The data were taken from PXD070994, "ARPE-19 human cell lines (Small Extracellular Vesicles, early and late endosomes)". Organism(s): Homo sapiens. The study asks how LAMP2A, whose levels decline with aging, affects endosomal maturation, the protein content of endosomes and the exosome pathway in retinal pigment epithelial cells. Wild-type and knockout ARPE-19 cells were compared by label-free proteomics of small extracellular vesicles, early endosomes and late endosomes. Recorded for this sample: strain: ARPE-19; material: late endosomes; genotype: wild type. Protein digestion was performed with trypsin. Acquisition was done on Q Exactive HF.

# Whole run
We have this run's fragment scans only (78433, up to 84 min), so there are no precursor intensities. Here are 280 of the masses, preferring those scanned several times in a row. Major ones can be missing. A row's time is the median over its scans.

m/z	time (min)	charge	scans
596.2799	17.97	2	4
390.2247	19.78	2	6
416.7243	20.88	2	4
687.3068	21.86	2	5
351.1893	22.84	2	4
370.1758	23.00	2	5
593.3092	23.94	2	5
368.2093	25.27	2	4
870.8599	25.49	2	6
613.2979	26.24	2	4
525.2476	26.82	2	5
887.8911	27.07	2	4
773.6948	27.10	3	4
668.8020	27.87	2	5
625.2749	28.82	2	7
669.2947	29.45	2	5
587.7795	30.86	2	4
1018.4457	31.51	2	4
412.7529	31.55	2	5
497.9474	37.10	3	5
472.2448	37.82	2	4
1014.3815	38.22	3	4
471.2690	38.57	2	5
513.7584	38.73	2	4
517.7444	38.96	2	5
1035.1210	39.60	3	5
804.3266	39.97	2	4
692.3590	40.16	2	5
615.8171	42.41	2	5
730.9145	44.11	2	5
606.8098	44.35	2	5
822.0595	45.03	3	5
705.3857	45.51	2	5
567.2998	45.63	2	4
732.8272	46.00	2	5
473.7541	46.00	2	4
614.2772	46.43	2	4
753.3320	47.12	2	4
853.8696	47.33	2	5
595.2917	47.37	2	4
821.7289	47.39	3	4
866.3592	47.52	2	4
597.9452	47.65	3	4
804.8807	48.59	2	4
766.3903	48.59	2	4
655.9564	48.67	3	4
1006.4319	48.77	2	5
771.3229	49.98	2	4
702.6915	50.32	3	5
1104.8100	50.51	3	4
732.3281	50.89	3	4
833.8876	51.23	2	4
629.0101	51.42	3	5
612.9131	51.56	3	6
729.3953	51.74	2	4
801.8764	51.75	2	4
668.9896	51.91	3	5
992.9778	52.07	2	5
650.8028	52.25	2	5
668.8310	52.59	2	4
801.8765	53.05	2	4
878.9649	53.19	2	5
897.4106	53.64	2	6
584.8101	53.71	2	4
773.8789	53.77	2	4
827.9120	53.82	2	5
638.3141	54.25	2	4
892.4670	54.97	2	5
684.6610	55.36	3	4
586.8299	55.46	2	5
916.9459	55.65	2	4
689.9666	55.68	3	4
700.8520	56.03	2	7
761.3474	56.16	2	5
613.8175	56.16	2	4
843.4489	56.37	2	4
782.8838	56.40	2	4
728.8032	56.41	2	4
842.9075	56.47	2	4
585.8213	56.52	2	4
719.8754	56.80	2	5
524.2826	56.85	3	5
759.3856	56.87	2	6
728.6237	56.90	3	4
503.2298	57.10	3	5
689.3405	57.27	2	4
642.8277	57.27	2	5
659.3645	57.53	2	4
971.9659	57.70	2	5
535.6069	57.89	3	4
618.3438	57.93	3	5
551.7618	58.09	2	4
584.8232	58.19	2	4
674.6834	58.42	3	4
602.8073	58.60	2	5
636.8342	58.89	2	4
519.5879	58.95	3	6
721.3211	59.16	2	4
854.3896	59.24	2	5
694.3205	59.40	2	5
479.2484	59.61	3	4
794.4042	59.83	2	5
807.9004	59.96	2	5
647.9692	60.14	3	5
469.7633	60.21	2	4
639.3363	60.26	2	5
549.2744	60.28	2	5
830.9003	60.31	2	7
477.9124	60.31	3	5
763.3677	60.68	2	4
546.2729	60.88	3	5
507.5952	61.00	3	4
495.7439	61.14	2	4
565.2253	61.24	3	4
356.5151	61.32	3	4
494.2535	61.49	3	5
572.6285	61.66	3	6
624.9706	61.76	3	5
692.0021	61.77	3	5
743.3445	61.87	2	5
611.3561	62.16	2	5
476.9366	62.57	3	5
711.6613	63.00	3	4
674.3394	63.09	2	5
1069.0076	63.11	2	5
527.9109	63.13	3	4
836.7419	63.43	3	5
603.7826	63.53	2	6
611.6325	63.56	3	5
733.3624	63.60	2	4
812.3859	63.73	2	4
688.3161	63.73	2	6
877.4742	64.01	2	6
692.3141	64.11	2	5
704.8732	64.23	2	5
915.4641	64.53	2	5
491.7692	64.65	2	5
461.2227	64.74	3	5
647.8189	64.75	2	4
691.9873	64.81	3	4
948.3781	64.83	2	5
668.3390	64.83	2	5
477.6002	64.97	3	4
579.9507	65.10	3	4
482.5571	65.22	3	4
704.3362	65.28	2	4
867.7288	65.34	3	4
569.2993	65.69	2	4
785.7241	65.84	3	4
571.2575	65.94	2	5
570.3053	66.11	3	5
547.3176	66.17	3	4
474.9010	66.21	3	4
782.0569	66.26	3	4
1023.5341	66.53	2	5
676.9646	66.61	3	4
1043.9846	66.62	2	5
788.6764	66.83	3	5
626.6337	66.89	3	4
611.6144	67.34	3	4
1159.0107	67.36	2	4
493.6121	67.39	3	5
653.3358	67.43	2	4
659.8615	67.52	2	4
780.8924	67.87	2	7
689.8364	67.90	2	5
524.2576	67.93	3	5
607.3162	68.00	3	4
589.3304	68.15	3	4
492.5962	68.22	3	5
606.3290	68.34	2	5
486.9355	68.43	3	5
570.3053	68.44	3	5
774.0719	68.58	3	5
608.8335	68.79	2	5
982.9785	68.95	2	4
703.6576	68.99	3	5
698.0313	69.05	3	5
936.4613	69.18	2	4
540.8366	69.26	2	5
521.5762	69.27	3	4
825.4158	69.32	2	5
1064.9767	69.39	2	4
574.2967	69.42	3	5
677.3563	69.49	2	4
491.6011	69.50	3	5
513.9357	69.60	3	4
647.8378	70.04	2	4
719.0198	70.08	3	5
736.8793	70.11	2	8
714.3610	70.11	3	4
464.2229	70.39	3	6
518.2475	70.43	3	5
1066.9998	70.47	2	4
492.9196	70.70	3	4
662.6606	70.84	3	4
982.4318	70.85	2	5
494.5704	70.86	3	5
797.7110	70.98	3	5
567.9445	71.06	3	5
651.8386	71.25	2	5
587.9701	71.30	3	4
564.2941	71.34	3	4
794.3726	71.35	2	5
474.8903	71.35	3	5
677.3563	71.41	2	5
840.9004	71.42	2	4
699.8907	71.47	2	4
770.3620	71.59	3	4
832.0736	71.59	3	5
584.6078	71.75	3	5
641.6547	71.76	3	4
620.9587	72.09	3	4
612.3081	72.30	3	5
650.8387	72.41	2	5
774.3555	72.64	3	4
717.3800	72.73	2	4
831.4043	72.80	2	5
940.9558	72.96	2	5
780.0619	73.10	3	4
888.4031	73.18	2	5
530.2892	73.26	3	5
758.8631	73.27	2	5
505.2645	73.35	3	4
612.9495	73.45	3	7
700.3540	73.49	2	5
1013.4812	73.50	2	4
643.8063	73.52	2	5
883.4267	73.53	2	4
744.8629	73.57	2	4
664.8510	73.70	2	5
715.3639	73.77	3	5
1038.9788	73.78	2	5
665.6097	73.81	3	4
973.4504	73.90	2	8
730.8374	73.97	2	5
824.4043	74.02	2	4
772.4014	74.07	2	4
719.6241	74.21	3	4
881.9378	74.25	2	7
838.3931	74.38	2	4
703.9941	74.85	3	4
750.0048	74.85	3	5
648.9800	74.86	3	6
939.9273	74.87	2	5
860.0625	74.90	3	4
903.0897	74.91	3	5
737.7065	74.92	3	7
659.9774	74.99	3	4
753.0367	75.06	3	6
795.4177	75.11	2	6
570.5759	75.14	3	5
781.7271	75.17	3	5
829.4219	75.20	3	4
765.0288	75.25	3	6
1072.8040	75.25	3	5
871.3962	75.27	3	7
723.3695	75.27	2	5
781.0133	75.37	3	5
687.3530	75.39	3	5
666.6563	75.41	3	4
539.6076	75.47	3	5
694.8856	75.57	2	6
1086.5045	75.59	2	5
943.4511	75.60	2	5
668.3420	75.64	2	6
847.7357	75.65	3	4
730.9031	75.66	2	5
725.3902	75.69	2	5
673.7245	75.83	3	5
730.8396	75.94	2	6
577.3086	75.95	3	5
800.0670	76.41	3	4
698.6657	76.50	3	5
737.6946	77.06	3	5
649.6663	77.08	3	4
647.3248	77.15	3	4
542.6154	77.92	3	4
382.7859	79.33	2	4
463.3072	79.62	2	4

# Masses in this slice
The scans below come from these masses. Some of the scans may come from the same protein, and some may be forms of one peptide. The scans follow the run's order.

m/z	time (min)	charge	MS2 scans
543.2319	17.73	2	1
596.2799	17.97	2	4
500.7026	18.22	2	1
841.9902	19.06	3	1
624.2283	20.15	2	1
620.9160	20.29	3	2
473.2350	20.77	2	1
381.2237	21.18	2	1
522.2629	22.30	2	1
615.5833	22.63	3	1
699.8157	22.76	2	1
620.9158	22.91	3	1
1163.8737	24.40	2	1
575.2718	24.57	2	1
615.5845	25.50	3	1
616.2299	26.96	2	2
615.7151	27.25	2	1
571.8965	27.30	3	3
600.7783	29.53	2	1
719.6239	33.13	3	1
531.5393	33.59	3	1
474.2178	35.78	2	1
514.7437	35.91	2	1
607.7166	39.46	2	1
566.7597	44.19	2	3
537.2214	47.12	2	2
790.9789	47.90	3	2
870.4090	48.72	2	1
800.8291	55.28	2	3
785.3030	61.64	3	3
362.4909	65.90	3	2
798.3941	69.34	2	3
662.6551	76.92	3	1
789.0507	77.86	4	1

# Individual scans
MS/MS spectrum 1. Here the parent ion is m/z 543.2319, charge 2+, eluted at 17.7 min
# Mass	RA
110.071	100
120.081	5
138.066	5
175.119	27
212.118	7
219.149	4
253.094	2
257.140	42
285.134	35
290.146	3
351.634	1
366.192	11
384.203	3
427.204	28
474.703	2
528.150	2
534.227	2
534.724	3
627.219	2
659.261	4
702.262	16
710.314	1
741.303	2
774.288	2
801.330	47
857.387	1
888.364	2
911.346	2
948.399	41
Annotation: 175.119 y1, 290.146 y2, 427.204 y3, 702.262 y5, 351.634 y5++, 801.330 y6, 948.399 y7, 474.703 y7++, 285.134 b2, 384.203 b3, 659.261 b5, 911.346 b7, 366.192 b3-H2O, 257.140 a2, 534.227 prec-H2O++, 534.724 prec-NH3++, 253.094 internal DH, 528.150 internal C[+57.0215]DHD, 110.071 imm H, 120.081 imm F
Peptide: HFVC[+57.0215]DHDR (confidence 99%)
Source protein: Prolow-density lipoprotein receptor-related protein 1 (LRP1, Q07954)

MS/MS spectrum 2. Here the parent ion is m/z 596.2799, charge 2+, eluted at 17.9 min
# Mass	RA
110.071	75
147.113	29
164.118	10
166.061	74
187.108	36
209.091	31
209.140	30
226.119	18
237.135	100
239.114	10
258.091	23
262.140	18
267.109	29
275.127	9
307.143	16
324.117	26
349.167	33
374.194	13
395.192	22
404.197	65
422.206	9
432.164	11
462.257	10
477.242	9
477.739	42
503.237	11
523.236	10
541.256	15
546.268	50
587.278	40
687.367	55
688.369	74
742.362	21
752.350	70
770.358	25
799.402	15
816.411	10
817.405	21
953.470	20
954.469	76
Annotation: 147.113 y1, 307.143 y2, 404.197 y3, 541.256 y4, 752.350 y6, 226.119 b2, 523.236 b9++, 209.091 b2-NH3, 324.117 b3-NH3, 422.206 b4-H2O, 770.358 b7-H2O, 587.278 prec-H2O++, 110.071 imm H
Peptide: QPDVPNHPC[+57.0215]K (confidence 99%)
Source protein: Prolow-density lipoprotein receptor-related protein 1 (LRP1, Q07954)

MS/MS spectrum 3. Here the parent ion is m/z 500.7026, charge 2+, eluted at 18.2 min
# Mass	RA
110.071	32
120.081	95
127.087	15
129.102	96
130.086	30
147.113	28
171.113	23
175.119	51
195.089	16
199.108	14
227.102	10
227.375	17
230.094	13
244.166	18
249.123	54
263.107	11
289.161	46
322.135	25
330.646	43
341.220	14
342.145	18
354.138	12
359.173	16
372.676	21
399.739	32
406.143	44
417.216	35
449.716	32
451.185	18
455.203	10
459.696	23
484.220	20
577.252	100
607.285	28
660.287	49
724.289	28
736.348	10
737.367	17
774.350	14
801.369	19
Annotation: 175.119 y1, 289.161 y2, 417.216 y3, 577.252 y4, 724.289 y5, 660.287 y5-CH4SO, 354.138 y5-NH3++, 406.143 b3-H2O, 249.123 a2, 120.081 imm F
Peptide: EFM[+15.9949]C[+57.0215]QNR (confidence 99%)
Source protein: Prolow-density lipoprotein receptor-related protein 1 (LRP1, Q07954)

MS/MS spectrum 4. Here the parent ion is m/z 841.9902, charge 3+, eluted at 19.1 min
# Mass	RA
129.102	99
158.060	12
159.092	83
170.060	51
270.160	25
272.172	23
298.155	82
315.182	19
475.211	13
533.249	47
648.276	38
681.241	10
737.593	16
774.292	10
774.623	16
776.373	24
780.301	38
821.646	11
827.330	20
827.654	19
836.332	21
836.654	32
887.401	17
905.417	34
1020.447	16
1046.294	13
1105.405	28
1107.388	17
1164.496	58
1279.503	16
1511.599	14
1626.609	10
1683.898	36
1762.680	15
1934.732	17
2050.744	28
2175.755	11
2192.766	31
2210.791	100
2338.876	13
Annotation: 272.172 y2, 533.249 y4, 648.276 y5, 776.373 y6, 905.417 y7, 1020.447 y8, 1164.496 y10, 1279.503 y11, 1762.680 y15, 1934.732 y17, 1105.405 y19++, 315.182 b2, 475.211 b3, 887.401 y7-H2O, 2192.766 y19-NH3, 298.155 b2-NH3, 159.092 imm W
Peptide: WKC[+57.0215]DGDHDC[+57.0215]ADGSDEKDC[+57.0215]TPR (confidence 99%)
Source protein: Prolow-density lipoprotein receptor-related protein 1 (LRP1, Q07954)

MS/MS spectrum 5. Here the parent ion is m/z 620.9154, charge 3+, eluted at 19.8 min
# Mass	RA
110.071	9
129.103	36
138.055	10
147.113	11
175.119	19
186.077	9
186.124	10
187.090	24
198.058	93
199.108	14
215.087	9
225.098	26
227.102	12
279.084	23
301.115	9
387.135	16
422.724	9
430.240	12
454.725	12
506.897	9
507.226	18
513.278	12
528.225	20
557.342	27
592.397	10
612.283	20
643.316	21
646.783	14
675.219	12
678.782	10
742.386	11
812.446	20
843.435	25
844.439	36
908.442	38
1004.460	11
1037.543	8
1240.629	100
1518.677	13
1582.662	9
Annotation: 175.119 y1, 430.240 y4, 908.442 y8, 454.725 y8++, 678.782 y11++, 1582.662 y13, 528.225 y13+++, 279.084 b2, 513.278 y5-CH4SO, 844.439 y8-CH4SO, 422.724 y8-CH4SO++, 646.783 y11-CH4SO++, 215.087 b2-CH4SO, 110.071 imm H
Peptide: MM[+15.9949]PEC[+57.0215]QC[+57.0215]PPHM[+15.9949]TGPR (confidence 55%); or M[+15.9949]MPEC[+57.0215]QC[+57.0215]PPHM[+15.9949]TGPR (confidence 30%)
Same sequence; the site is what is uncertain.
Source protein: Prolow-density lipoprotein receptor-related protein 1 (LRP1, Q07954)
Likely interfering peptide: GENVTVENQPR (2+), giving 301.115 b3, 643.316 y5, 742.386 y6, 843.435 y7

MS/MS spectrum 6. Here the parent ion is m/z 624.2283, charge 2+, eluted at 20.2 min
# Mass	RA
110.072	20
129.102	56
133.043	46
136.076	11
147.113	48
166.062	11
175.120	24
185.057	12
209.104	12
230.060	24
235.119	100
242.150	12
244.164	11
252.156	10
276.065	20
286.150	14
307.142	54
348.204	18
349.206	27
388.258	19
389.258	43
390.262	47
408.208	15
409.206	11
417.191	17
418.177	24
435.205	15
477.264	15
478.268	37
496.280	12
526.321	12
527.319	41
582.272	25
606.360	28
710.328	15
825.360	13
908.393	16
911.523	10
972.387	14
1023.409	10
Annotation: 147.113 y1, 307.142 y2, 435.205 y3, 582.272 y4, 710.328 y5, 825.360 y6, 972.387 y7, 276.065 b2, 129.102 y1-H2O, 417.191 y3-H2O, 418.177 y3-NH3, 908.393 y7-CH4SO, 133.043 a1
Peptide: C[+57.0215]DM[+15.9949]DQFQC[+57.0215]K (confidence 99%)
Source protein: Prolow-density lipoprotein receptor-related protein 1 (LRP1, Q07954)

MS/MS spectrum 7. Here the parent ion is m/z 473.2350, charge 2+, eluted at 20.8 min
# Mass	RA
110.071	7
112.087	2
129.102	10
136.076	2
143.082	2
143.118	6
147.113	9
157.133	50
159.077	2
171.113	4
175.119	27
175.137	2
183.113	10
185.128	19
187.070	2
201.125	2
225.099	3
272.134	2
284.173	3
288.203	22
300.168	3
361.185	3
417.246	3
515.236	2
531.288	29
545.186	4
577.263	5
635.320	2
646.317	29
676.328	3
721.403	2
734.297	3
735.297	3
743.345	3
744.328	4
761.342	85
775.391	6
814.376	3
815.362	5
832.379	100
Annotation: 175.119 y1, 288.203 y2, 417.246 y3, 531.288 y4, 646.317 y5, 761.342 y6, 832.379 y7, 185.128 b2, 814.376 y7-H2O, 157.133 a2, 159.077 internal AD-CO, 187.070 internal AD, 112.087 imm R-NH3
Peptide: IADDNEIR (confidence 99%)
Source protein: Prolow-density lipoprotein receptor-related protein 1 (LRP1, Q07954)

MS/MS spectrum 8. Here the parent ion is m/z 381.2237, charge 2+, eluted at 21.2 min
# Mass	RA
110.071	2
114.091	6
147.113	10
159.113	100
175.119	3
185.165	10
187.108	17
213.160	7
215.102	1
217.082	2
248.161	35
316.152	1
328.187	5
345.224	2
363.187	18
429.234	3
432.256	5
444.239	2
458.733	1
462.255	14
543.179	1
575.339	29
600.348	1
Annotation: 147.113 y1, 248.161 y2, 363.187 y3, 462.255 y4, 575.339 y5, 187.108 b2, 159.113 a2, 185.165 internal VI-CO, 213.160 internal VI, 215.102 internal VD, 217.082 internal DT, 316.152 internal VDT, 328.187 internal IVD, 429.234 internal IVDT
Peptide: SVIVDTK (confidence 98%)
Source protein: Prolow-density lipoprotein receptor-related protein 1 (LRP1, Q07954) (or a close relative)
Likely interfering peptide: NMHC[+57.0215]PASGIR (3+), giving 175.119 y1, 345.224 y3, 432.256 y4, 543.179 b4, 600.348 y6

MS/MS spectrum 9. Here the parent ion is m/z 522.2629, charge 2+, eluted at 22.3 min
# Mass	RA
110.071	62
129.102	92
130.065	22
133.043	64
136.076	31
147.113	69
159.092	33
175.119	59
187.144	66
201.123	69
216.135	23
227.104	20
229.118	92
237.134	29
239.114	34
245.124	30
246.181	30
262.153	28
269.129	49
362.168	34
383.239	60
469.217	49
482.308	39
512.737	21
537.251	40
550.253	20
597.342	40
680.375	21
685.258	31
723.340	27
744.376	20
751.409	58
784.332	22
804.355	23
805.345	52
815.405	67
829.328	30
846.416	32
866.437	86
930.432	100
Annotation: 147.113 y1, 246.181 y2, 383.239 y3, 482.308 y4, 597.342 y5, 744.376 y6, 815.405 y7, 930.432 y8, 229.118 b2, 129.102 y1-H2O, 680.375 y6-CH4SO, 751.409 y7-CH4SO, 866.437 y8-CH4SO, 201.123 a2, 110.071 imm H
Peptide: IDAM[+15.9949]DVHVK (confidence 99%)
Source protein: Prolow-density lipoprotein receptor-related protein 1 (LRP1, Q07954)

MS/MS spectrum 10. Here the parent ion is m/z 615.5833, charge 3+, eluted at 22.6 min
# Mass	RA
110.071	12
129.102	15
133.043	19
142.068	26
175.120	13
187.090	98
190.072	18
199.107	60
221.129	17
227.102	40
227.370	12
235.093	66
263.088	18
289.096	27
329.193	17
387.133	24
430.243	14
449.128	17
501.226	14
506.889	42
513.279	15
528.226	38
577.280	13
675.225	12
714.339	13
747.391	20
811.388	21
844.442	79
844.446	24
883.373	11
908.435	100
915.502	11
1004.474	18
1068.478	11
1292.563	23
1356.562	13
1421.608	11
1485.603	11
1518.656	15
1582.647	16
Annotation: 175.120 y1, 329.193 y3, 430.243 y4, 577.280 y5, 714.339 y6, 811.388 y7, 908.435 y8, 1068.478 y9, 1356.562 y11, 1485.603 y12, 1582.647 y13, 528.226 y13+++, 263.088 b2, 513.279 y5-CH4SO, 747.391 y7-CH4SO, 844.442 y8-CH4SO, 1004.474 y9-CH4SO, 1292.563 y11-CH4SO, 1421.608 y12-CH4SO, 1518.656 y13-CH4SO, 235.093 a2, 387.133 internal PEC[+57.0215], 449.128 internal C[+57.0215]QC[+57.0215], 675.225 internal PEC[+57.0215]QC[+57.0215], 110.071 imm H, 133.043 imm C(cam)
Peptide: MMPEC[+57.0215]QC[+57.0215]PPHM[+15.9949]TGPR (confidence 99%)
Source protein: Prolow-density lipoprotein receptor-related protein 1 (LRP1, Q07954)

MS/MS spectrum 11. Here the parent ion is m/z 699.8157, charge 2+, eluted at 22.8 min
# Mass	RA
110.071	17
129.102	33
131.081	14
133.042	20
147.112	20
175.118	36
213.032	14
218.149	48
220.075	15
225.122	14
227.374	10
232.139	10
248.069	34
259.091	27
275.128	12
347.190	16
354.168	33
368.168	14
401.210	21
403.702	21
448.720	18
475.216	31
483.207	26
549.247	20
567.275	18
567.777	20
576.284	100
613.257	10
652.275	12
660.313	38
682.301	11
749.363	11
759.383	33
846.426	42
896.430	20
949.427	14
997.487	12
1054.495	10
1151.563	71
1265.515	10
Annotation: 175.118 y1, 401.210 y3, 660.313 y5, 759.383 y6, 896.430 y7, 448.720 y7++, 997.487 y8, 1054.495 y9, 1151.563 y10, 576.284 y10++, 248.069 b2, 567.275 y10-H2O++, 567.777 y10-NH3++, 220.075 a2, 110.071 imm H, 133.042 imm C(cam)
Peptide: SC[+57.0215]PGTHVC[+57.0215]VPER (confidence 99%)
Source protein: Prolow-density lipoprotein receptor-related protein 1 (LRP1, Q07954)

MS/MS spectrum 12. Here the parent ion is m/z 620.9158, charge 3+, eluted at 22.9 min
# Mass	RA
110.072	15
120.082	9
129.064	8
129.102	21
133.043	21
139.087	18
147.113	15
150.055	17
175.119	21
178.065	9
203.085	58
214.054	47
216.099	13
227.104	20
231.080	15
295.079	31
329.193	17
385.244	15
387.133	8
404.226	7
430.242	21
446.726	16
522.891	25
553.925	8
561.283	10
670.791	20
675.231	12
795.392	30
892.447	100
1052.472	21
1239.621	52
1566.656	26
Against scan 10, this peptide measures about 16.00 Da heavier. Recurring here: that scan's y1, y3 and y4.
Annotation: 175.119 y1, 329.193 y3, 430.242 y4, 561.283 y5, 795.392 y7, 892.447 y8, 446.726 y8++, 1052.472 y9, 670.791 y11++, 1566.656 y13, 522.891 y13+++, 295.079 b2, 231.080 b2-CH4SO, 227.104 internal PE, 387.133 internal PEC[+57.0215], 110.072 imm H, 133.043 imm C(cam)
Peptide: M[+15.9949]M[+15.9949]PEC[+57.0215]QC[+57.0215]PPHMTGPR (confidence 99%)
Source protein: Prolow-density lipoprotein receptor-related protein 1 (LRP1, Q07954)

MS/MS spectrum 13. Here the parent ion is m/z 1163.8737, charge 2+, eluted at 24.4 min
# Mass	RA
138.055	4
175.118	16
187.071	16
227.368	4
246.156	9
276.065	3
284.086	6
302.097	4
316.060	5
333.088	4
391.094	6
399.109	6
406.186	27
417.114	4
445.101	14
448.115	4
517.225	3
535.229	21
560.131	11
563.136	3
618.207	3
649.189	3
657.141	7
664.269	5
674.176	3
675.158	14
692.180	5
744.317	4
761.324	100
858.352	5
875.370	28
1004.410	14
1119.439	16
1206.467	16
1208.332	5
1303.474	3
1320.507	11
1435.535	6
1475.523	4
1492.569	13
Annotation: 175.118 y1, 246.156 y2, 406.186 y3, 535.229 y4, 664.269 y5, 761.324 y6, 875.370 y7, 1004.410 y8, 1119.439 y9, 1206.467 y10, 1320.507 y11, 1435.535 y12, 1492.569 y13, 316.060 b3, 445.101 b4, 560.131 b5, 675.158 b6, 517.225 y4-H2O, 858.352 y7-NH3, 1303.474 y11-NH3, 1475.523 y13-NH3, 657.141 b6-H2O, 187.071 internal GE, 276.065 internal DC[+57.0215], 284.086 internal DGE-H2O, 302.097 internal DGE, 333.088 internal DC[+57.0215]G, 391.094 internal DDC[+57.0215], 448.115 internal DDC[+57.0215]G
Peptide: C[+39.9949]DGEDDC[+57.0215]GDNSDENPEEC[+57.0215]AR (confidence 70%)
Source protein: Prolow-density lipoprotein receptor-related protein 1 (LRP1, Q07954), if the peptide is right

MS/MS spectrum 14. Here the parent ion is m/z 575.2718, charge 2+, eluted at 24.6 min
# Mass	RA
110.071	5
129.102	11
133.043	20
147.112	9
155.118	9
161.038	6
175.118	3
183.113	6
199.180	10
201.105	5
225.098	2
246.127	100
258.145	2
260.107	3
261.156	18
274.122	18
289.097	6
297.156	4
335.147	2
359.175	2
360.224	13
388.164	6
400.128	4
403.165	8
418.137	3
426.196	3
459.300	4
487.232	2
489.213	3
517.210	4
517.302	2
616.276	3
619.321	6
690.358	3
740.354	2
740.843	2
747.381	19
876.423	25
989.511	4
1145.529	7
Annotation: 147.112 y1, 261.156 y2, 360.224 y3, 619.321 y5, 690.358 y6, 747.381 y7, 876.423 y8, 989.511 y9, 274.122 b2, 403.165 b3, 129.102 y1-H2O, 133.043 a1, 246.127 a2, 260.107 internal C[+57.0215]V, 289.097 internal GAC[+57.0215], 359.175 internal C[+57.0215]VV, 388.164 internal GAC[+57.0215]V, 418.137 internal EGAC[+57.0215]
Peptide: C[+57.0215]LEGAC[+57.0215]VVNK (confidence 99%)
Source protein: Prolow-density lipoprotein receptor-related protein 1 (LRP1, Q07954)

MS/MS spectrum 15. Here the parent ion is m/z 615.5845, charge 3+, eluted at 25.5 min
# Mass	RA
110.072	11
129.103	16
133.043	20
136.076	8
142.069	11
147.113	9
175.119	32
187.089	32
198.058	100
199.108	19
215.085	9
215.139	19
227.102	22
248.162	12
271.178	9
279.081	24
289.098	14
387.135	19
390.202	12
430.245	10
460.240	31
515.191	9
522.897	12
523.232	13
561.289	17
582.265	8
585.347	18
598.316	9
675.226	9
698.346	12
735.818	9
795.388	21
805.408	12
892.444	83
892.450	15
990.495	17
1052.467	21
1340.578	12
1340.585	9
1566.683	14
Compared with scan 12, the neutral mass is about 15.99 Da lighter. Shared peaks include that scan's y1, y4, y5, y7, y8, y9, y13 and y13+++. Moved by the same mass: that scan's b2 to 279.081.
Annotation: 175.119 y1, 430.245 y4, 561.289 y5, 698.346 y6, 795.388 y7, 892.444 y8, 1052.467 y9, 1340.578 y11, 1566.683 y13, 522.897 y13+++, 279.081 b2, 582.265 y10-NH3++, 215.085 b2-CH4SO, 387.135 internal PEC[+57.0215], 515.191 internal PEC[+57.0215]Q, 675.226 internal PEC[+57.0215]QC[+57.0215], 110.072 imm H, 133.043 imm C(cam), 523.232 y13+++ M+1
Peptide: MM[+15.9949]PEC[+57.0215]QC[+57.0215]PPHMTGPR (confidence 55%); or M[+15.9949]MPEC[+57.0215]QC[+57.0215]PPHMTGPR (confidence 45%)
Same sequence; the site is what is uncertain.
Source protein: Prolow-density lipoprotein receptor-related protein 1 (LRP1, Q07954)

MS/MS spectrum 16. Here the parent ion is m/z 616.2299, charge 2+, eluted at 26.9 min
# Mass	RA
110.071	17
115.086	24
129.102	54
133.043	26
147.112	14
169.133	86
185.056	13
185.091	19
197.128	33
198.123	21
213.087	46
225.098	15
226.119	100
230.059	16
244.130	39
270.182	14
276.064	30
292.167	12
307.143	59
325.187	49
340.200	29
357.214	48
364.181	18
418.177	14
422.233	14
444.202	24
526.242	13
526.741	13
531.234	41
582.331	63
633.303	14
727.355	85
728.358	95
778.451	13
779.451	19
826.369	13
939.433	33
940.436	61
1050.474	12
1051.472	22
Against scan 6, this peptide measures about 16.00 Da lighter. Recurring here: that scan's b2, y1 and y2.
Annotation: 147.112 y1, 307.143 y2, 276.064 b2, 129.102 y1-H2O, 418.177 y3-NH3, 133.043 a1
Peptide: C[+57.0215]DMDQFQC[+57.0215]K (confidence 90%)
Source protein: Prolow-density lipoprotein receptor-related protein 1 (LRP1, Q07954)

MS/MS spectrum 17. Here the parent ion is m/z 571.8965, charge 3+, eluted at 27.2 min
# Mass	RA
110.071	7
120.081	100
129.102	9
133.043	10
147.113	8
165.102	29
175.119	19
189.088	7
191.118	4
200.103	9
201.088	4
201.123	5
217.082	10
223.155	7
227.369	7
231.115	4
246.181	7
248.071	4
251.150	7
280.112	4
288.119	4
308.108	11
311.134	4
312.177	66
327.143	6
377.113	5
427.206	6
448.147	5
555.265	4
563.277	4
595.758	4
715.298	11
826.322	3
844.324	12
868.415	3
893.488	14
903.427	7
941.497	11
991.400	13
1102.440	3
Annotation: 175.119 y1, 312.177 y2, 427.206 y3, 555.265 y4, 715.298 y5, 844.324 y6, 991.400 y7, 595.758 y9++, 308.108 b2, 826.322 y6-H2O, 1102.440 y8-NH3, 280.112 a2, 189.088 internal SE-CO, 200.103 internal AQ, 201.088 internal EA, 217.082 internal SE, 248.071 internal C[+57.0215]S, 288.119 internal SEA, 377.113 internal C[+57.0215]SE, 448.147 internal C[+57.0215]SEA, 110.071 imm H, 120.081 imm F, 133.043 imm C(cam)
Peptide: FC[+57.0215]SEAQFEC[+57.0215]QN[+0.9840]HR (confidence 99%)
Source protein: Prolow-density lipoprotein receptor-related protein 1 (LRP1, Q07954)

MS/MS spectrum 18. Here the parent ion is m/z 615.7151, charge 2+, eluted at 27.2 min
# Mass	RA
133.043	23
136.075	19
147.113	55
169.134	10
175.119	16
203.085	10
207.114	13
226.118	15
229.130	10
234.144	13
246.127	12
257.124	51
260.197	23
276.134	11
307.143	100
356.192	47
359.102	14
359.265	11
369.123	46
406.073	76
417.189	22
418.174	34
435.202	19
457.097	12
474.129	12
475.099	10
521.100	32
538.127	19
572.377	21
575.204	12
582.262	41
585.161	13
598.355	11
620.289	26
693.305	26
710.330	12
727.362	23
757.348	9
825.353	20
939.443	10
Compared with scan 6, this peptide measures about 17.03 Da lighter. Recurring here: that scan's y1, y2, y3, y5 and y6.
Annotation: 147.113 y1, 307.143 y2, 435.202 y3, 710.330 y5, 825.353 y6, 406.073 b3, 521.100 b4, 417.189 y3-H2O, 418.174 y3-NH3, 693.305 y5-NH3, 585.161 b5-CH4SO, 276.134 internal QF, 133.043 imm C(cam)
Peptide: C[+39.9949]DM[+15.9949]DQFQC[+57.0215]K (confidence 75%)
Source protein: Prolow-density lipoprotein receptor-related protein 1 (LRP1, Q07954), if the peptide is right

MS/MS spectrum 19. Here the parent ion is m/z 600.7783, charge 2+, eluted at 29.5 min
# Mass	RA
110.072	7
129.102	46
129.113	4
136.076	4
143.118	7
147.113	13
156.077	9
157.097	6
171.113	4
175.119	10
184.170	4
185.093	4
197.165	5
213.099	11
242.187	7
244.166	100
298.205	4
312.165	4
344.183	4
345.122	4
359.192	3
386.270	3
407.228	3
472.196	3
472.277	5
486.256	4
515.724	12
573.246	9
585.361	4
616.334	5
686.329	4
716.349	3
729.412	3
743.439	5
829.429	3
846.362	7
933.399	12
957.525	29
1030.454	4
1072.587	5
Annotation: 156.077 y1, 213.099 y2, 312.165 y3, 472.196 y4, 573.246 y5, 686.329 y6, 846.362 y7, 933.399 y8, 1030.454 y9, 515.724 y9++, 171.113 b2, 143.118 a2, 345.122 internal PSC[+57.0215], 110.072 imm H
Peptide: VAPSC[+57.0215]LTC[+57.0215]VGH (confidence 99%)
Source protein: Prolow-density lipoprotein receptor-related protein 1 (LRP1, Q07954)

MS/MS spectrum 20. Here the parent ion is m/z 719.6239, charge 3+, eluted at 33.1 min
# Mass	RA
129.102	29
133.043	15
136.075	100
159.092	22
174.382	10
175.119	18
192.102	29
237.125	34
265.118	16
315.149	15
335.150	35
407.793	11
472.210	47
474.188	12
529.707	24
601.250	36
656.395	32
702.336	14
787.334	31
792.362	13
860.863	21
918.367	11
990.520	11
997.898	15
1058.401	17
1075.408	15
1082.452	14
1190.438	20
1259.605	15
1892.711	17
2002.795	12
Annotation: 175.119 y1, 335.150 y2, 472.210 y3, 601.250 y4, 787.334 y5, 474.188 y6++, 1075.408 y7, 1190.438 y8, 860.863 y12++, 918.367 y13++, 1892.711 y14, 265.118 b2, 1082.452 b9, 1058.401 y7-NH3, 529.707 y7-NH3++, 237.125 a2, 133.043 imm C(cam), 136.075 imm Y, 159.092 imm W
Peptide: YTGDKC[+57.0215]ELDQC[+57.0215]WEHC[+57.0215]R (confidence 99%)
Source protein: Prolow-density lipoprotein receptor-related protein 1 (LRP1, Q07954)

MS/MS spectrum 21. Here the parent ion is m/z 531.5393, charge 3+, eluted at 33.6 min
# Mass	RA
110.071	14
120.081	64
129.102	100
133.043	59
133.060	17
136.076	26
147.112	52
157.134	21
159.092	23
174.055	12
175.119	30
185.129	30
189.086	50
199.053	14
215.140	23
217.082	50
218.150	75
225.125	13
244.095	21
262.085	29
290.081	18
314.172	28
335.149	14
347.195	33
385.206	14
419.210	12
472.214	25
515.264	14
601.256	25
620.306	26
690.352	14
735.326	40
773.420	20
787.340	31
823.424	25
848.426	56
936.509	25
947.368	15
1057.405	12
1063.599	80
Against scan 20, the neutral mass is about 564.25 Da lighter. Recurring here: scan 20's y1, y2, y3, y4 and y5.
Annotation: 175.119 y1, 335.149 y2, 472.214 y3, 601.256 y4, 787.340 y5, 947.368 y6, 290.081 b2, 1057.405 y7-H2O, 133.043 a1, 262.085 a2, 110.071 imm H, 159.092 imm W
Peptide: C[+57.0215]ELDQC[+57.0215]WEHC[+57.0215]R (confidence 99%)
Source protein: Prolow-density lipoprotein receptor-related protein 1 (LRP1, Q07954)

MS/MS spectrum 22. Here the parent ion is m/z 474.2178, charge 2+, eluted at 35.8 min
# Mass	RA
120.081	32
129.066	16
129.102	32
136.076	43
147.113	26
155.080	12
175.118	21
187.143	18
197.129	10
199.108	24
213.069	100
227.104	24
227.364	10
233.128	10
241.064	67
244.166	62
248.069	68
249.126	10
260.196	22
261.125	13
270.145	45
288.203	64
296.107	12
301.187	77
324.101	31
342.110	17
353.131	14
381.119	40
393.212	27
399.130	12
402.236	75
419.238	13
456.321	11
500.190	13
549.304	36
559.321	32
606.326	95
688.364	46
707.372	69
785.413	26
Annotation: 147.113 y1, 244.166 y2, 301.187 y3, 402.236 y4, 549.304 y5, 606.326 y6, 707.372 y7, 241.064 b2, 342.110 b3, 399.130 b4, 129.102 y1-H2O, 324.101 b3-H2O, 381.119 b4-H2O, 213.069 a2, 155.080 internal GP, 199.108 internal PT, 249.126 internal FT, 120.081 imm F
Peptide: C[+39.9949]PTGFTGPK (confidence 75%)
Source protein: Prolow-density lipoprotein receptor-related protein 1 (LRP1, Q07954), if the peptide is right

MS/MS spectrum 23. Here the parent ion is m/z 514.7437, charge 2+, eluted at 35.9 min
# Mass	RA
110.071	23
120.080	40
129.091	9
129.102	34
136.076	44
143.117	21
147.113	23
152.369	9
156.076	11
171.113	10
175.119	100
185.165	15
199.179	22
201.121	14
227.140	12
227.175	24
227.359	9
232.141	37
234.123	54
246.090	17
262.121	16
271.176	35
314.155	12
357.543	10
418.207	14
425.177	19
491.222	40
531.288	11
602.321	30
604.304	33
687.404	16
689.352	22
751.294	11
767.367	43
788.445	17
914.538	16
Annotation: 175.119 y1, 232.141 y2, 491.222 y5, 604.304 y6, 767.367 y7, 262.121 b2, 425.177 b3, 234.123 a2, 143.117 internal LG-CO, 171.113 internal LG, 120.080 imm F, 136.076 imm Y
Peptide: NFYLGSDGR (confidence 99%)
Source protein: Prolow-density lipoprotein receptor-related protein 1 (LRP1, Q07954)

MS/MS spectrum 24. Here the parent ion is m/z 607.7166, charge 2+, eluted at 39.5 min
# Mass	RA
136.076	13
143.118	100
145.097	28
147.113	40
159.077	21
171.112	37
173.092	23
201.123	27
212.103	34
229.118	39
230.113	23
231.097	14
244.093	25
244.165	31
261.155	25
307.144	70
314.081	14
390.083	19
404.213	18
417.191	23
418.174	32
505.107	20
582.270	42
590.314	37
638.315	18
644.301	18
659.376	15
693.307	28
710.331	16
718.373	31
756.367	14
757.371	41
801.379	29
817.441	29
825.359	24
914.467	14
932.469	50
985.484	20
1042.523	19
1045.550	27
Compared with scan 6, the neutral mass is about 33.02 Da lighter. Recurring here: scan 6's y1, y2, y4, y5 and y6.
Annotation: 147.113 y1, 307.144 y2, 582.270 y4, 710.331 y5, 825.359 y6, 390.083 b3, 505.107 b4, 417.191 y3-H2O, 418.174 y3-NH3, 693.307 y5-NH3
Peptide: C[+39.9949]DMDQFQC[+57.0215]K (confidence 70%)
Source protein: Prolow-density lipoprotein receptor-related protein 1 (LRP1, Q07954), if the peptide is right

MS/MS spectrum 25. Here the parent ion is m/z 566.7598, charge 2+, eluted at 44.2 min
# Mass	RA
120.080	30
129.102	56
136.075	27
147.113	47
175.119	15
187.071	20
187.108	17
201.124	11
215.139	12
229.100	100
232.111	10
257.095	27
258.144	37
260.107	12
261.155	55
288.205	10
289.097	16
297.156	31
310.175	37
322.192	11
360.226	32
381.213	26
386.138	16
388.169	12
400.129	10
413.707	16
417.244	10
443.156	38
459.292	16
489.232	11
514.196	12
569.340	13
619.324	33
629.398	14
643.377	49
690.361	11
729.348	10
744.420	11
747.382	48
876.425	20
Relative to scan 14, this peptide measures about 17.02 Da lighter. Shared peaks include scan 14's y1, y2, y3, y5, y6, y7 and y8. Moved by the same mass: scan 14's b2 to 257.095, b3 to 386.138.
Annotation: 147.113 y1, 261.155 y2, 360.226 y3, 459.292 y4, 619.324 y5, 690.361 y6, 747.382 y7, 876.425 y8, 257.095 b2, 386.138 b3, 443.156 b4, 514.196 b5, 129.102 y1-H2O, 229.100 a2, 187.071 internal EG, 232.111 internal C[+57.0215]V-CO, 260.107 internal C[+57.0215]V, 289.097 internal GAC[+57.0215]
Peptide: C[+39.9949]LEGAC[+57.0215]VVNK (confidence 75%)
Source protein: Prolow-density lipoprotein receptor-related protein 1 (LRP1, Q07954), if the peptide is right

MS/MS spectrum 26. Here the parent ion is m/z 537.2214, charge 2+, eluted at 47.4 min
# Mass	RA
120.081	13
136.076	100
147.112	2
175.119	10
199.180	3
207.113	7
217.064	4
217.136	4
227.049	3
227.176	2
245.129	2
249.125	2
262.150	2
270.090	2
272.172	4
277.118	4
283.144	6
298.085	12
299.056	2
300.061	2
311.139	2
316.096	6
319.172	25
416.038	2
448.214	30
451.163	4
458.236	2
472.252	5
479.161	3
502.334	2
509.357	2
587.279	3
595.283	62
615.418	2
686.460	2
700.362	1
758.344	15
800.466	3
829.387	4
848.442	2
Annotation: 175.119 y1, 262.150 y2, 319.172 y3, 448.214 y4, 595.283 y5, 758.344 y6, 829.387 y7, 316.096 b3, 479.161 b4, 227.049 b2-H2O, 298.085 b3-H2O, 217.064 a2, 451.163 a4, 249.125 internal FE-CO, 277.118 internal FE, 283.144 internal YF-CO, 311.139 internal YF, 120.081 imm F, 136.076 imm Y
Peptide: C[+39.9949]TAYFEGSR (confidence 75%)
Source protein: Prolow-density lipoprotein receptor-related protein 1 (LRP1, Q07954), if the peptide is right

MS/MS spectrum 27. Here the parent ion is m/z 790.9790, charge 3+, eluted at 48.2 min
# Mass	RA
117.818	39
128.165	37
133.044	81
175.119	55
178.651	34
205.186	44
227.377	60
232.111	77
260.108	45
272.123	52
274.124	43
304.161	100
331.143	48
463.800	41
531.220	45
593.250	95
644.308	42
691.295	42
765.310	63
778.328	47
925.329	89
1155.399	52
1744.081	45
Annotation: 175.119 y1, 304.161 y2, 593.250 y5, 765.310 y7, 925.329 y8, 1155.399 y10, 260.108 b2, 331.143 b3, 531.220 b5, 644.308 b6, 133.044 a1, 232.111 a2, 272.123 internal AEA
Peptide: C[+57.0215]VAEALLC[+57.0215]NGQDDC[+57.0215]GDSSDER (confidence 99%)
Source protein: Prolow-density lipoprotein receptor-related protein 1 (LRP1, Q07954)

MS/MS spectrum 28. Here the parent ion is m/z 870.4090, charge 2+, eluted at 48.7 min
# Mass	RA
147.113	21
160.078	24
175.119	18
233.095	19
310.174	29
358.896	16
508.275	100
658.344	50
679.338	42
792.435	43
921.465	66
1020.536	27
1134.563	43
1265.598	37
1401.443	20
Annotation: 147.113 y1, 310.174 y2, 508.275 y4, 679.338 y6, 792.435 y7, 921.465 y8, 1020.536 y9, 1134.563 y10, 1265.598 y11, 233.095 b2
Peptide: MTNGAMNVEIGNPTYK (confidence 99%)
Source protein: Prolow-density lipoprotein receptor-related protein 1 (LRP1, Q07954)

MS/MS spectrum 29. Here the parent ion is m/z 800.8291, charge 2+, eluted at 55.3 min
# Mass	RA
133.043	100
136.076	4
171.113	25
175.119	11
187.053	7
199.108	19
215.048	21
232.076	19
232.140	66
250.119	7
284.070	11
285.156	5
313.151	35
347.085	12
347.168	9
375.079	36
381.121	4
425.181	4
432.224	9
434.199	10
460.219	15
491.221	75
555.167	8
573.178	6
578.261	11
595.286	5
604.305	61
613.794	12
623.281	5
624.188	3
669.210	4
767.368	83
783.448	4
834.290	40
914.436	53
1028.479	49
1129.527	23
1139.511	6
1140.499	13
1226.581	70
Annotation: none
Peptide: not identified

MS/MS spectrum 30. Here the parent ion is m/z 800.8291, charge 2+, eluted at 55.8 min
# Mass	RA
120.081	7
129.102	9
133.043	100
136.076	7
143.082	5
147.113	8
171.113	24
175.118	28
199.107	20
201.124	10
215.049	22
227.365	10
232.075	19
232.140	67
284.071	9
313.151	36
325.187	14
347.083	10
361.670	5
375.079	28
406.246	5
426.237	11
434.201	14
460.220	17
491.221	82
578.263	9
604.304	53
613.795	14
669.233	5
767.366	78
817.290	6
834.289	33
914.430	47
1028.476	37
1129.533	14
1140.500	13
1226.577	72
Compared with scan 23, this peptide measures about 572.17 Da heavier. Shared peaks include that scan's y1, y2, y5, y6 and y7. Moved by the same mass: scan 23's b2 to 834.289 (b7 here).
Annotation: 175.118 y1, 232.140 y2, 434.201 y4, 491.221 y5, 604.304 y6, 767.366 y7, 914.430 y8, 1028.476 y9, 1129.533 y10, 1226.577 y11, 613.795 y11++, 215.049 b2, 375.079 b3, 834.289 b7, 347.083 a3, 171.113 internal LG, 199.107 internal PT, 232.075 internal AC[+57.0215], 313.151 internal PTN, 460.220 internal PTNF, 120.081 imm F, 133.043 imm C(cam), 136.076 imm Y
Peptide: C[+39.9949]AC[+57.0215]PTNFYLGSDGR (confidence 75%)
Source protein: Prolow-density lipoprotein receptor-related protein 1 (LRP1, Q07954), if the peptide is right

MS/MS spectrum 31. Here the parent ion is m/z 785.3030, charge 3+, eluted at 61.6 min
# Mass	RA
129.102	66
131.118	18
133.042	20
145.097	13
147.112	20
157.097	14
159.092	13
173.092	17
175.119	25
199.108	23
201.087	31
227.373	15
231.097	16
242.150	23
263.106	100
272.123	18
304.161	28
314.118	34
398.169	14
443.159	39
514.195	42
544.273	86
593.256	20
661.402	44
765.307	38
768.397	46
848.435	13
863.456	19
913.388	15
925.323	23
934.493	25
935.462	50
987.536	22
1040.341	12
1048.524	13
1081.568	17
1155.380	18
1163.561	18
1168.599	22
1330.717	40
Compared with scan 27, the neutral mass is about 17.03 Da lighter. Recurring here: scan 27's y1, y2, y5, y7, y8 and y10. Moved by the same mass: scan 27's b3 to 314.118, b5 to 514.195.
Annotation: 175.119 y1, 304.161 y2, 593.256 y5, 765.307 y7, 925.323 y8, 1040.341 y9, 1155.380 y10, 314.118 b3, 443.159 b4, 514.195 b5, 272.123 internal AEA, 133.042 imm C(cam)
Peptide: C[+39.9949]VAEALLC[+57.0215]NGQDDC[+57.0215]GDSSDER (confidence 70%)
Source protein: Prolow-density lipoprotein receptor-related protein 1 (LRP1, Q07954), if the peptide is right

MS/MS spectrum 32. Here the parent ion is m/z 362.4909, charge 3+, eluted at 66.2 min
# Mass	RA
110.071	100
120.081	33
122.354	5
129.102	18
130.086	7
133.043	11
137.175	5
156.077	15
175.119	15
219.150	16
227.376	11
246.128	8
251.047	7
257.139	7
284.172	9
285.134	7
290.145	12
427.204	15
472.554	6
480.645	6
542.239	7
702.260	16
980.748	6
Same neutral mass as scan 1, in a different charge state, but 48 min later. Shared peaks include that scan's b2, y1, y2, y3 and y5.
Annotation: 175.119 y1, 290.145 y2, 427.204 y3, 702.260 y5, 285.134 b2, 257.139 a2, 110.071 imm H, 120.081 imm F, 133.043 imm C(cam)
Peptide: HFVC[+57.0215]DHDR (confidence 99%)
Source protein: Prolow-density lipoprotein receptor-related protein 1 (LRP1, Q07954)

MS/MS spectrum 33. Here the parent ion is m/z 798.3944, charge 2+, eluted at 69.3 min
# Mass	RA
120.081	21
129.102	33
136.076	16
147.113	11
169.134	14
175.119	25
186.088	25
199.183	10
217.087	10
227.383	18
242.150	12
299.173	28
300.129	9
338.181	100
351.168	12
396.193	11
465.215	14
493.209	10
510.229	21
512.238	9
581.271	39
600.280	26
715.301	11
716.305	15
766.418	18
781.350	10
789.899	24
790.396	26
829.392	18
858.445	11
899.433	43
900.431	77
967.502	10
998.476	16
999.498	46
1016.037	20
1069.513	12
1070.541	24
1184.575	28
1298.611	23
Annotation: 175.119 y1, 338.181 y2, 600.280 y4, 715.301 y5, 899.433 y7, 998.476 y8, 1069.513 y9, 186.088 b2, 299.173 b3, 396.193 b4-NH3, 510.229 b5-NH3, 581.271 b6-NH3, 242.150 internal AVA, 300.129 internal NNA, 120.081 imm F, 136.076 imm Y
Peptide: QGLNNAVALDFDYR (confidence 99%)
Source protein: Prolow-density lipoprotein receptor-related protein 1 (LRP1, Q07954)

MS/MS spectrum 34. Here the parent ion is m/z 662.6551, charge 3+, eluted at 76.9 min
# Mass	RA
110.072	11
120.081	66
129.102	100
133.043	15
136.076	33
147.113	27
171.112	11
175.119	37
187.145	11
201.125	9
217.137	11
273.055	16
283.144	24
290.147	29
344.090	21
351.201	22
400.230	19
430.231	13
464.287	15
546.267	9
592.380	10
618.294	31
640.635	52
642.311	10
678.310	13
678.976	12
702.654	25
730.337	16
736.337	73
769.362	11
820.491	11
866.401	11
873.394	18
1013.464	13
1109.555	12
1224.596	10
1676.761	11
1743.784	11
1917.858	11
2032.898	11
Annotation: 147.113 y1, 351.201 y3, 464.287 y4, 592.380 y5, 820.491 y7, 1109.555 y9, 1224.596 y10, 1743.784 y15, 546.267 b5, 129.102 y1-H2O, 120.081 imm F, 133.043 imm C(cam)
Peptide: KLSGC[+57.0215]SQDC[+57.0215]EDLKIGFK via the M+1 peak (confidence 99%)
Source protein: Prolow-density lipoprotein receptor-related protein 1 (LRP1, Q07954)

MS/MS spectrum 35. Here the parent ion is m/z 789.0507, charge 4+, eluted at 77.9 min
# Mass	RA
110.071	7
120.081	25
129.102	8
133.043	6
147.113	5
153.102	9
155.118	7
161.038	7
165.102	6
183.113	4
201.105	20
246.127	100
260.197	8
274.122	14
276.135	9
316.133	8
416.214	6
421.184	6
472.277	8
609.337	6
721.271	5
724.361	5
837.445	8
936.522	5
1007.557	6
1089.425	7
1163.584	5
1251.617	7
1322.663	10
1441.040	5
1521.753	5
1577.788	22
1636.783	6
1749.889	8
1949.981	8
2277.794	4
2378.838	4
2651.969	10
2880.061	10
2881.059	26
Annotation: 147.113 y1, 421.184 y3, 1089.425 y9, 2277.794 y18, 2378.838 y19, 2651.969 y21, 2880.061 y23, 274.122 b2, 129.102 y1-H2O, 133.043 a1, 246.127 a2, 316.133 internal PMS, 110.071 imm H, 2881.059 y23 M+1
Peptide: C[+57.0215]IPMSWTC[+57.0215]DKEDDC[+57.0215]EHGEDETHC[+57.0215]NK (confidence 90%)
Source protein: Prolow-density lipoprotein receptor-related protein 1 (LRP1, Q07954)
Likely interfering peptide: AAFQSLLDAQADEAVLDHPDLK (3+), giving 260.197 y2, 472.277 y4, 609.337 y5, 724.361 y6, 837.445 y7, 1007.557 y9, 1251.617 y11, 1322.663 y12, 1521.753 y14, 1636.783 y15, 1949.981 y18

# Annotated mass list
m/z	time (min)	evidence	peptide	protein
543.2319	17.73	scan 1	HFVC[+57.0215]DHDR	LRP1
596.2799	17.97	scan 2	QPDVPNHPC[+57.0215]K	LRP1
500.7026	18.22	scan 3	EFM[+15.9949]C[+57.0215]QNR	LRP1
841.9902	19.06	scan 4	WKC[+57.0215]DGDHDC[+57.0215]ADGSDEKDC[+57.0215]TPR	LRP1
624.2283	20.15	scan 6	C[+57.0215]DM[+15.9949]DQFQC[+57.0215]K	LRP1
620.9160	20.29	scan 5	MM[+15.9949]PEC[+57.0215]QC[+57.0215]PPHM[+15.9949]TGPR (site uncertain)	LRP1
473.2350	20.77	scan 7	IADDNEIR	LRP1
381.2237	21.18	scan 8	SVIVDTK	LRP1 (or a close relative)
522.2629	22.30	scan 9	IDAM[+15.9949]DVHVK	LRP1
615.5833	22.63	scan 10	MMPEC[+57.0215]QC[+57.0215]PPHM[+15.9949]TGPR	LRP1
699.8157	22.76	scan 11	SC[+57.0215]PGTHVC[+57.0215]VPER	LRP1
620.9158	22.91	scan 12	M[+15.9949]M[+15.9949]PEC[+57.0215]QC[+57.0215]PPHMTGPR	LRP1
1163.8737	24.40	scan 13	C[+39.9949]DGEDDC[+57.0215]GDNSDENPEEC[+57.0215]AR (uncertain)	LRP1, if the peptide is right
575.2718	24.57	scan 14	C[+57.0215]LEGAC[+57.0215]VVNK	LRP1
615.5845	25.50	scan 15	MM[+15.9949]PEC[+57.0215]QC[+57.0215]PPHMTGPR (site uncertain)	LRP1
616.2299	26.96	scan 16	C[+57.0215]DMDQFQC[+57.0215]K	LRP1
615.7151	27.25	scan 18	C[+39.9949]DM[+15.9949]DQFQC[+57.0215]K (uncertain)	LRP1, if the peptide is right
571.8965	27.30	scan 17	FC[+57.0215]SEAQFEC[+57.0215]QN[+0.9840]HR	LRP1
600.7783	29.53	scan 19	VAPSC[+57.0215]LTC[+57.0215]VGH	LRP1
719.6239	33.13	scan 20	YTGDKC[+57.0215]ELDQC[+57.0215]WEHC[+57.0215]R	LRP1
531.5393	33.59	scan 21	C[+57.0215]ELDQC[+57.0215]WEHC[+57.0215]R	LRP1
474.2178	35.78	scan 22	C[+39.9949]PTGFTGPK (uncertain)	LRP1, if the peptide is right
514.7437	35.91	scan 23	NFYLGSDGR	LRP1
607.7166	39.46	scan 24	C[+39.9949]DMDQFQC[+57.0215]K (uncertain)	LRP1, if the peptide is right
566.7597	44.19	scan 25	C[+39.9949]LEGAC[+57.0215]VVNK (uncertain)	LRP1, if the peptide is right
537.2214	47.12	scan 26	C[+39.9949]TAYFEGSR (uncertain)	LRP1, if the peptide is right
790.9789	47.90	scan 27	C[+57.0215]VAEALLC[+57.0215]NGQDDC[+57.0215]GDSSDER	LRP1
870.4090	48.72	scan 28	MTNGAMNVEIGNPTYK	LRP1
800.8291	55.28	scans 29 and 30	C[+39.9949]AC[+57.0215]PTNFYLGSDGR (uncertain)	LRP1, if the peptide is right
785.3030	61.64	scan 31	C[+39.9949]VAEALLC[+57.0215]NGQDDC[+57.0215]GDSSDER (uncertain)	LRP1, if the peptide is right
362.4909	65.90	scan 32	HFVC[+57.0215]DHDR	LRP1
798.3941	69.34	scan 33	QGLNNAVALDFDYR	LRP1
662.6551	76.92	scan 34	KLSGC[+57.0215]SQDC[+57.0215]EDLKIGFK via the M+1 peak	LRP1
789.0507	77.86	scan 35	C[+57.0215]IPMSWTC[+57.0215]DKEDDC[+57.0215]EHGEDETHC[+57.0215]NK	LRP1

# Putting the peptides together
- Scans 1, 2, 3, 4, 5, 6, 7, 8, 9, 10, 11, 12, 14, 15, 16, 17, 19, 20, 21, 23, 27, 28, 32, 33, 34 and 35: 21 peptides of Prolow-density lipoprotein receptor-related protein 1 (LRP1, Q07954). These scans cover residues 2708-2745, 2780-2791, 2822-2828, 2834-2841, 2917-2937, 2948-2964, 3054-3067, 3181-3187, 3286-3295, 3320-3328, 3592-3621, 3872-3879, 3902-3910, 4226-4241, 4347-4356, 4370-4380, 4393-4407 and 4459-4474 of its 4544 residues. 1 of the peptides could also come from a close relative. Scans 13, 18, 22, 24, 25, 26, 30 and 31 may belong here too.